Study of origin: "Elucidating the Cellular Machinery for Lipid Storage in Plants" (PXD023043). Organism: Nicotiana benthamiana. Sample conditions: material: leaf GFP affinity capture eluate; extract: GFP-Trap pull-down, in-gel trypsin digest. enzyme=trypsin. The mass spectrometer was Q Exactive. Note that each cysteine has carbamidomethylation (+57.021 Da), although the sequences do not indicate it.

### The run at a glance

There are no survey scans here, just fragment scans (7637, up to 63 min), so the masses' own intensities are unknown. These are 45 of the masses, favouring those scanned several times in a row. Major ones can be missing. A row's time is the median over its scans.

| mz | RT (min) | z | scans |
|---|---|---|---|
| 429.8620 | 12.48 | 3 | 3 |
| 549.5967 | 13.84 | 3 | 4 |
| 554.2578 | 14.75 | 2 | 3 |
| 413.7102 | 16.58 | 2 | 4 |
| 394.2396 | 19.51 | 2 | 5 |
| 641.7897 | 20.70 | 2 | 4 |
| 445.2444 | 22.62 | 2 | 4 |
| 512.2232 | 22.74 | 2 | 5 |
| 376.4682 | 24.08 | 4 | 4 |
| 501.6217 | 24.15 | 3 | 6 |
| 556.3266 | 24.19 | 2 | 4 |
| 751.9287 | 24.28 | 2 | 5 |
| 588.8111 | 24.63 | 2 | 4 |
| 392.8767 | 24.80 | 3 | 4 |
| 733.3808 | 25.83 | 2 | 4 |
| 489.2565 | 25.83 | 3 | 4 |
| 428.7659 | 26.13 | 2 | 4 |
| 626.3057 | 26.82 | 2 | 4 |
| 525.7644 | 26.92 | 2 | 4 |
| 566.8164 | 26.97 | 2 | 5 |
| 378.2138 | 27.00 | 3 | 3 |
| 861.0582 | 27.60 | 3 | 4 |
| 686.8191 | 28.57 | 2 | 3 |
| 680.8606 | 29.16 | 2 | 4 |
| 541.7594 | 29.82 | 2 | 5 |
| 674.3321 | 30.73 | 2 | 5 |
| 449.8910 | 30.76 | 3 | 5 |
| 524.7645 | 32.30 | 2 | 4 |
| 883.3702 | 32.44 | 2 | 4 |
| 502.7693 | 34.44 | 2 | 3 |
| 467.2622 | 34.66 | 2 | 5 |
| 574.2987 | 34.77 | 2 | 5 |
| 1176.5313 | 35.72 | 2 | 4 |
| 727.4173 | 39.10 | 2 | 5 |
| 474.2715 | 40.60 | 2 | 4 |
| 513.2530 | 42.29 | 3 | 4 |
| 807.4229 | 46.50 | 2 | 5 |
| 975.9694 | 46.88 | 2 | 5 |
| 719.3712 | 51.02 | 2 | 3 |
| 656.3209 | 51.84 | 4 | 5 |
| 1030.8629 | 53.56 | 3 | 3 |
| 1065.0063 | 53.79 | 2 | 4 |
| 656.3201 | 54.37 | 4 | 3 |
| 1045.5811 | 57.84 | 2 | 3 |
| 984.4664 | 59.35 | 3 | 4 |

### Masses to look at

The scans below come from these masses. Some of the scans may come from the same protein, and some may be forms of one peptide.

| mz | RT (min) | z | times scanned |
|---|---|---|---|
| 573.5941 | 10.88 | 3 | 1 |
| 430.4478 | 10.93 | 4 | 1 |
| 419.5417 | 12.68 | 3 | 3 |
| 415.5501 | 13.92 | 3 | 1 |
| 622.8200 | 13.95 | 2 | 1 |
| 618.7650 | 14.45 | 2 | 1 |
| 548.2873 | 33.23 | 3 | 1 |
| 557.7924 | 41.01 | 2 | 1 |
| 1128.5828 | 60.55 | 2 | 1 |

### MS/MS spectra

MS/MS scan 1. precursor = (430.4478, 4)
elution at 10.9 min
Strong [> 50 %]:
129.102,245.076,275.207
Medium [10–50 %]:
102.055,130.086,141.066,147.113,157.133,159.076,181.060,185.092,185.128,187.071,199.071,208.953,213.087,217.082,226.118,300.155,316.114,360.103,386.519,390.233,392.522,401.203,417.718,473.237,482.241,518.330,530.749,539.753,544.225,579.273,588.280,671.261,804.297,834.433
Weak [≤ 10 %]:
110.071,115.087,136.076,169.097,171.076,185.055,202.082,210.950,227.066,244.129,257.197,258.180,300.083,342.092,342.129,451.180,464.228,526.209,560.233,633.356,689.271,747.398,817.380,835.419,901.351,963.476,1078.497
Interpretation: IADEDPDESNDKDKK, confident
Fragment ions: [(129.10, "y1-H2O"), (245.08, "internal DE"), (275.21, "y2"), (588.28, "y10++"), (147.11, "y1"), (217.08, "internal ES"), (300.16, "b3"), (213.09, "internal DP"), (360.10, "internal DED"), (539.75, "y9++"), (185.13, "b2"), (157.13, "a2"), (544.23, "b5"), (130.09, "y1-NH3"), (473.24, "y8-H2O++"), (392.52, "y10+++"), (187.07, "internal AD"), (102.06, "immonium E"), (482.24, "y8++"), (579.27, "y10-H2O++"), (417.72, "y7++"), (185.09, "internal DP-CO"), (159.08, "internal AD-CO"), (834.43, "y7"), (316.11, "internal ADE"), (530.75, "y9-H2O++"), (518.33, "y4"), (199.07, "internal ES-H2O"), (390.23, "y3"), (244.13, "internal DK"), (342.13, "internal EDP"), (257.20, "y2-H2O"), (633.36, "y5"), (227.07, "internal DE-H2O"), (747.40, "y6"), (342.09, "internal DED-H2O"), (1078.50, "y9"), (258.18, "y2-NH3"), (963.48, "y8"), (202.08, "internal SN"), (526.21, "b5-H2O")]

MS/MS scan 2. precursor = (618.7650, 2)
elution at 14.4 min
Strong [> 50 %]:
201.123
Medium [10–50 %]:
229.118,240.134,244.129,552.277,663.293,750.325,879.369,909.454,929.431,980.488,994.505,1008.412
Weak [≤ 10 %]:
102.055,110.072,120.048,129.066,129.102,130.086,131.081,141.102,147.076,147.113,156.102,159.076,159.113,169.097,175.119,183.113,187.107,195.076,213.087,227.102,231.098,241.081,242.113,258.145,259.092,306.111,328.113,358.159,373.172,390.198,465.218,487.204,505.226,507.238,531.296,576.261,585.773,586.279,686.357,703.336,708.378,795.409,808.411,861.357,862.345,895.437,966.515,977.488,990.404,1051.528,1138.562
Interpretation: DIEESSADNEK, confident
Fragment ions: [(201.12, "a2"), (229.12, "b2"), (750.33, "y7"), (1008.41, "y9"), (879.37, "y8"), (663.29, "y6"), (505.23, "y4"), (576.26, "y5"), (390.20, "y3"), (990.40, "y9-H2O"), (258.15, "y2-H2O"), (259.09, "internal EE"), (159.08, "internal SA"), (241.08, "internal EE-H2O"), (129.10, "y1-H2O"), (358.16, "b3"), (102.06, "immonium E"), (861.36, "y8-H2O"), (147.11, "y1"), (231.10, "internal EE-CO"), (131.08, "internal SA-CO"), (373.17, "y3-NH3"), (862.35, "y8-NH3"), (487.20, "b4"), (130.09, "y1-NH3")]
Probably mixed in: VSAANSRPPNPQ, 2+, precursor 619.32. Ions: y1 147.08, b2 187.11, y2 244.13, y5 552.28, b7 686.36, y6 708.38, y7 795.41, y8 909.45, y9 980.49, b10 994.51, y10 1051.53, y11 1138.56

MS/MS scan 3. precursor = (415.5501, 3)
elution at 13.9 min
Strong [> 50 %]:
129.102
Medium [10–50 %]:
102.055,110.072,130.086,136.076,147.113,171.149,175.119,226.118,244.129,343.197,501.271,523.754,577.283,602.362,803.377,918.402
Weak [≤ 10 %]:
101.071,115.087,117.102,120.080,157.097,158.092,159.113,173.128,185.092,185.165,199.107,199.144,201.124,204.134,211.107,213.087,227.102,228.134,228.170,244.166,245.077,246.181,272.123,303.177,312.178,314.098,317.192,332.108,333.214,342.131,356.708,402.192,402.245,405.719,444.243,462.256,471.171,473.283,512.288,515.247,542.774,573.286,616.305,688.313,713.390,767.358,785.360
Interpretation: VVKDPEDESVK, confident
Fragment ions: [(129.10, "y1-H2O"), (803.38, "y7"), (171.15, "a2"), (147.11, "y1"), (918.40, "y8"), (130.09, "y1-NH3"), (523.75, "y9++"), (577.28, "y5"), (343.20, "internal VKD"), (102.06, "immonium E"), (462.26, "y4"), (333.21, "y3"), (228.17, "y2-H2O"), (199.14, "b2"), (342.13, "internal DPE"), (402.19, "y7++"), (573.29, "y10++"), (688.31, "y6-H2O"), (246.18, "y2"), (314.10, "internal DES-H2O"), (332.11, "internal DES"), (471.17, "internal PEDE"), (785.36, "y7-H2O"), (444.24, "y4-H2O")]

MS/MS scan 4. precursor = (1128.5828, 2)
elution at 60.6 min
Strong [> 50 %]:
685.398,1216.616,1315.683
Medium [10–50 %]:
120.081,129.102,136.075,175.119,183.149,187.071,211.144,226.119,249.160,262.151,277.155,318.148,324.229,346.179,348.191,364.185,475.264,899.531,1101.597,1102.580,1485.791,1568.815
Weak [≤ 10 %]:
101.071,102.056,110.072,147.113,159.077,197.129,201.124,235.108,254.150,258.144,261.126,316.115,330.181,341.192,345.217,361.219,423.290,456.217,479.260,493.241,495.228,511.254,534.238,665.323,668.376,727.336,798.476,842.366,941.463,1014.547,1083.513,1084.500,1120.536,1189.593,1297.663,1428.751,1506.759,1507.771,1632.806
Interpretation: YLSFLM[+15.9949]GLVDSDTLPLNVSR, confident
Fragment ions: [(685.40, "y6"), (1315.68, "y12"), (1216.62, "y11"), (1485.79, "y14"), (136.08, "immonium Y"), (120.08, "immonium F"), (1101.60, "y10"), (262.15, "y2"), (899.53, "y8"), (211.14, "internal LP"), (277.16, "b2"), (175.12, "y1"), (249.16, "a2"), (346.18, "b3-H2O"), (183.15, "internal LP-CO"), (348.19, "internal LSF"), (475.26, "y4"), (1568.82, "y15-CH4SO"), (364.19, "b3"), (318.15, "internal LM[+15.9949]G"), (324.23, "internal LPL"), (798.48, "y7"), (493.24, "b4-H2O"), (1014.55, "y9"), (1507.77, "b14-CH4SO"), (261.13, "internal LM[+15.9949]"), (361.22, "y3"), (511.25, "b4"), (201.12, "internal LS"), (235.11, "internal SF"), (1297.66, "y12-H2O"), (668.38, "y6-NH3"), (330.18, "internal LSF-H2O"), (495.23, "internal SFLM[+15.9949]")]

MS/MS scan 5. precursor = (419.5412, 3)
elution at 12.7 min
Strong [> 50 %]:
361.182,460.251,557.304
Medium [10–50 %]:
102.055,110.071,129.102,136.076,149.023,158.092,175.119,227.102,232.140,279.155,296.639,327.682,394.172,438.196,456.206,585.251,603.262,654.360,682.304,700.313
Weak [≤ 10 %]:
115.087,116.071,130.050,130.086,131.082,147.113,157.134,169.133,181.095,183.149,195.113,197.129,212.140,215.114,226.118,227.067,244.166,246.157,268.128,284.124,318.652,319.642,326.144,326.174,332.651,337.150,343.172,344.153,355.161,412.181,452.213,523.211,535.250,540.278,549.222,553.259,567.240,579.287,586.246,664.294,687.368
Interpretation: EDKTEPPVEGR, confident
Fragment ions: [(557.30, "y5"), (361.18, "y3"), (460.25, "y4"), (232.14, "y2"), (327.68, "y6++"), (585.25, "b5-H2O"), (175.12, "y1"), (102.06, "a1"), (279.16, "y5++"), (682.30, "b6-H2O"), (456.21, "b4-H2O"), (227.10, "internal EP"), (158.09, "y1-NH3"), (603.26, "b5"), (700.31, "b6"), (654.36, "y6"), (169.13, "internal PV-CO"), (197.13, "internal PV"), (355.16, "b3-H2O"), (343.17, "y3-H2O"), (215.11, "y2-NH3"), (181.10, "y3++"), (344.15, "y3-NH3"), (227.07, "b2-H2O"), (195.11, "internal PP"), (540.28, "y5-NH3")]

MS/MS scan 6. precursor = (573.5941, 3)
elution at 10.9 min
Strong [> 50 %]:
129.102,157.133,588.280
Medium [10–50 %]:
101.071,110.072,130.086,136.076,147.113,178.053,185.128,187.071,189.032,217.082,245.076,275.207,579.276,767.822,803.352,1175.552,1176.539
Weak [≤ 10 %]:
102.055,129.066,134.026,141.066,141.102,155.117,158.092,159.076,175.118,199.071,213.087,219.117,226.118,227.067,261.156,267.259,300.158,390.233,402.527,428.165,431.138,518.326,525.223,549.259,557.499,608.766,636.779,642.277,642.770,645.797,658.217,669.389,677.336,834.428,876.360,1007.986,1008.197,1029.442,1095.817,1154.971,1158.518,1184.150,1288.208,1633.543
The same neutral mass as scan 1, at another charge and at about the same time. Shared peaks include that scan's b2, b3, y1, y2, y3, y4, y7 and y10++.
Interpretation: IADEDPDESNDKDKK, confident
Fragment ions: [(129.10, "y1-H2O"), (588.28, "y10++"), (157.13, "a2"), (147.11, "y1"), (803.35, "y14++"), (185.13, "b2"), (245.08, "internal DE"), (275.21, "y2"), (1175.55, "y10"), (767.82, "y13++"), (130.09, "y1-NH3"), (579.28, "y10-H2O++"), (187.07, "internal AD"), (217.08, "internal ES"), (645.80, "y11++"), (834.43, "y7"), (213.09, "internal DP"), (431.14, "internal ADED"), (390.23, "y3"), (518.33, "y4"), (102.06, "immonium E"), (159.08, "internal AD-CO"), (300.16, "b3"), (1158.52, "y10-NH3"), (636.78, "y11-H2O++"), (199.07, "internal ES-H2O"), (227.07, "internal DE-H2O")]

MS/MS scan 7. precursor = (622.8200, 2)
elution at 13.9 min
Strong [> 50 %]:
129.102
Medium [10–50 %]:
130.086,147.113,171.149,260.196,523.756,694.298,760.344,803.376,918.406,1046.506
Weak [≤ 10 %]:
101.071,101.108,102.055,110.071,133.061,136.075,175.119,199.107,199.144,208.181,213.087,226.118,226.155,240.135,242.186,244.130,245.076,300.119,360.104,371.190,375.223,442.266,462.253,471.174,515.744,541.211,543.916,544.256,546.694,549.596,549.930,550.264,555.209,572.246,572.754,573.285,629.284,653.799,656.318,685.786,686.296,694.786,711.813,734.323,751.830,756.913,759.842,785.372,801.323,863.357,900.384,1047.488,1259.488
The same neutral mass as scan 3, in a different charge state and at about the same time. Recurring here: that scan's b2, y1, y4, y7, y8, y9++ and y10++.
Interpretation: VVKDPEDESVK, confident
Fragment ions: [(129.10, "y1-H2O"), (803.38, "y7"), (147.11, "y1"), (171.15, "a2"), (918.41, "y8"), (523.76, "y9++"), (130.09, "y1-NH3"), (1046.51, "y9"), (442.27, "b4"), (102.06, "immonium E"), (199.14, "b2"), (573.29, "y10++"), (785.37, "y7-H2O"), (101.11, "immonium K"), (462.25, "y4"), (471.17, "internal PEDE"), (900.38, "y8-H2O")]

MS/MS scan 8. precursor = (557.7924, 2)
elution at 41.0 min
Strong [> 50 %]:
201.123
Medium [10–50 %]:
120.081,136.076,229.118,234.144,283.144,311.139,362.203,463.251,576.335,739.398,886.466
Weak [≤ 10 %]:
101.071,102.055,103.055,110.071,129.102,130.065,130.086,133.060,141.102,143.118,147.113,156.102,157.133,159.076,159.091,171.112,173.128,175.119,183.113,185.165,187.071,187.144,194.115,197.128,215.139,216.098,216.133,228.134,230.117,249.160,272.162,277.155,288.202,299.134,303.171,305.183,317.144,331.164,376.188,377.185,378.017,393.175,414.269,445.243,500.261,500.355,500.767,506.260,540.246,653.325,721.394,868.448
Interpretation: DIFYITGASK, confident
Fragment ions: [(201.12, "a2"), (120.08, "immonium F"), (576.34, "y6"), (229.12, "b2"), (463.25, "y5"), (739.40, "y7"), (886.47, "y8"), (136.08, "immonium Y"), (283.14, "internal FY-CO"), (362.20, "y4"), (311.14, "internal FY"), (234.14, "y2"), (187.14, "internal IT-CO"), (129.10, "y1-H2O"), (147.11, "y1"), (376.19, "b3"), (215.14, "internal IT"), (305.18, "y3"), (130.09, "y1-NH3"), (159.08, "internal TG"), (216.13, "y2-H2O"), (249.16, "internal YI-CO"), (445.24, "y5-H2O"), (721.39, "y7-H2O"), (317.14, "internal TGAS"), (197.13, "internal IT-H2O"), (277.16, "internal YI"), (868.45, "y8-H2O"), (216.10, "internal GAS"), (272.16, "internal ITG")]

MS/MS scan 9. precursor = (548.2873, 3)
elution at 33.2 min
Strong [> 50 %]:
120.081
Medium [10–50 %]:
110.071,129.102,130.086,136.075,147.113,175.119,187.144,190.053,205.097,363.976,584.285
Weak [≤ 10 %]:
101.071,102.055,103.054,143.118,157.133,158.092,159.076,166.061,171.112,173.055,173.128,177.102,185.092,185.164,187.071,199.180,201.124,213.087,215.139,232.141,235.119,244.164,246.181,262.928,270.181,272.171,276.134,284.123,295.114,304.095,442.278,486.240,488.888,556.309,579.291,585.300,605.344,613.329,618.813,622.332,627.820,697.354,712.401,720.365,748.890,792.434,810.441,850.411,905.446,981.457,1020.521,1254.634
Interpretation: FGAIPHGLSTDSDVVK, confident
Fragment ions: [(120.08, "immonium F"), (129.10, "y1-H2O"), (147.11, "y1"), (110.07, "immonium H"), (130.09, "y1-NH3"), (205.10, "b2"), (627.82, "y12++"), (1020.52, "y10"), (177.10, "a2"), (579.29, "y11++"), (618.81, "y12-H2O++"), (246.18, "y2"), (276.13, "b3"), (173.13, "y3++"), (850.41, "y8"), (1254.63, "y12")]

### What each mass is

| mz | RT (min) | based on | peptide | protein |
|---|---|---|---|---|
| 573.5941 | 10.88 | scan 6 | IADEDPDESNDKDKK | Endoplasmin homolog (A0A1U7XKW4) |
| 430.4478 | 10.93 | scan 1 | IADEDPDESNDKDKK | Endoplasmin homolog (A0A1U7XKW4) |
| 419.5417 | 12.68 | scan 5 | EDKTEPPVEGR | L-ascorbate peroxidase 2, cytosolic (A0A1U7VTQ1) |
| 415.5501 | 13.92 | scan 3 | VVKDPEDESVK | Endoplasmin homolog (A0A1U7XKW4) |
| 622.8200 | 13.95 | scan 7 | VVKDPEDESVK | Endoplasmin homolog (A0A1U7XKW4) |
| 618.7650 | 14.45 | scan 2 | DIEESSADNEK | Endoplasmin homolog (A0A1U7XKW4) |
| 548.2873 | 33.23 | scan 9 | FGAIPHGLSTDSDVVK | Endoplasmin homolog (A0A1U7XKW4) |
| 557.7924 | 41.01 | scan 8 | DIFYITGASK | Endoplasmin homolog (A0A1U7XKW4) |
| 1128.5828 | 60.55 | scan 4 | YLSFLM[+15.9949]GLVDSDTLPLNVSR | Endoplasmin homolog (A0A1U7XKW4) |

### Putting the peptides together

- Scans 1, 2, 3, 4, 6, 7, 8 and 9: 6 peptides of Endoplasmin homolog (LOC104238753, A0A1U7XKW4, Nicotiana sylvestris). These scans cover residues 47-62, 439-458, 485-510, 570-579 and 727-737 of its 811 residues.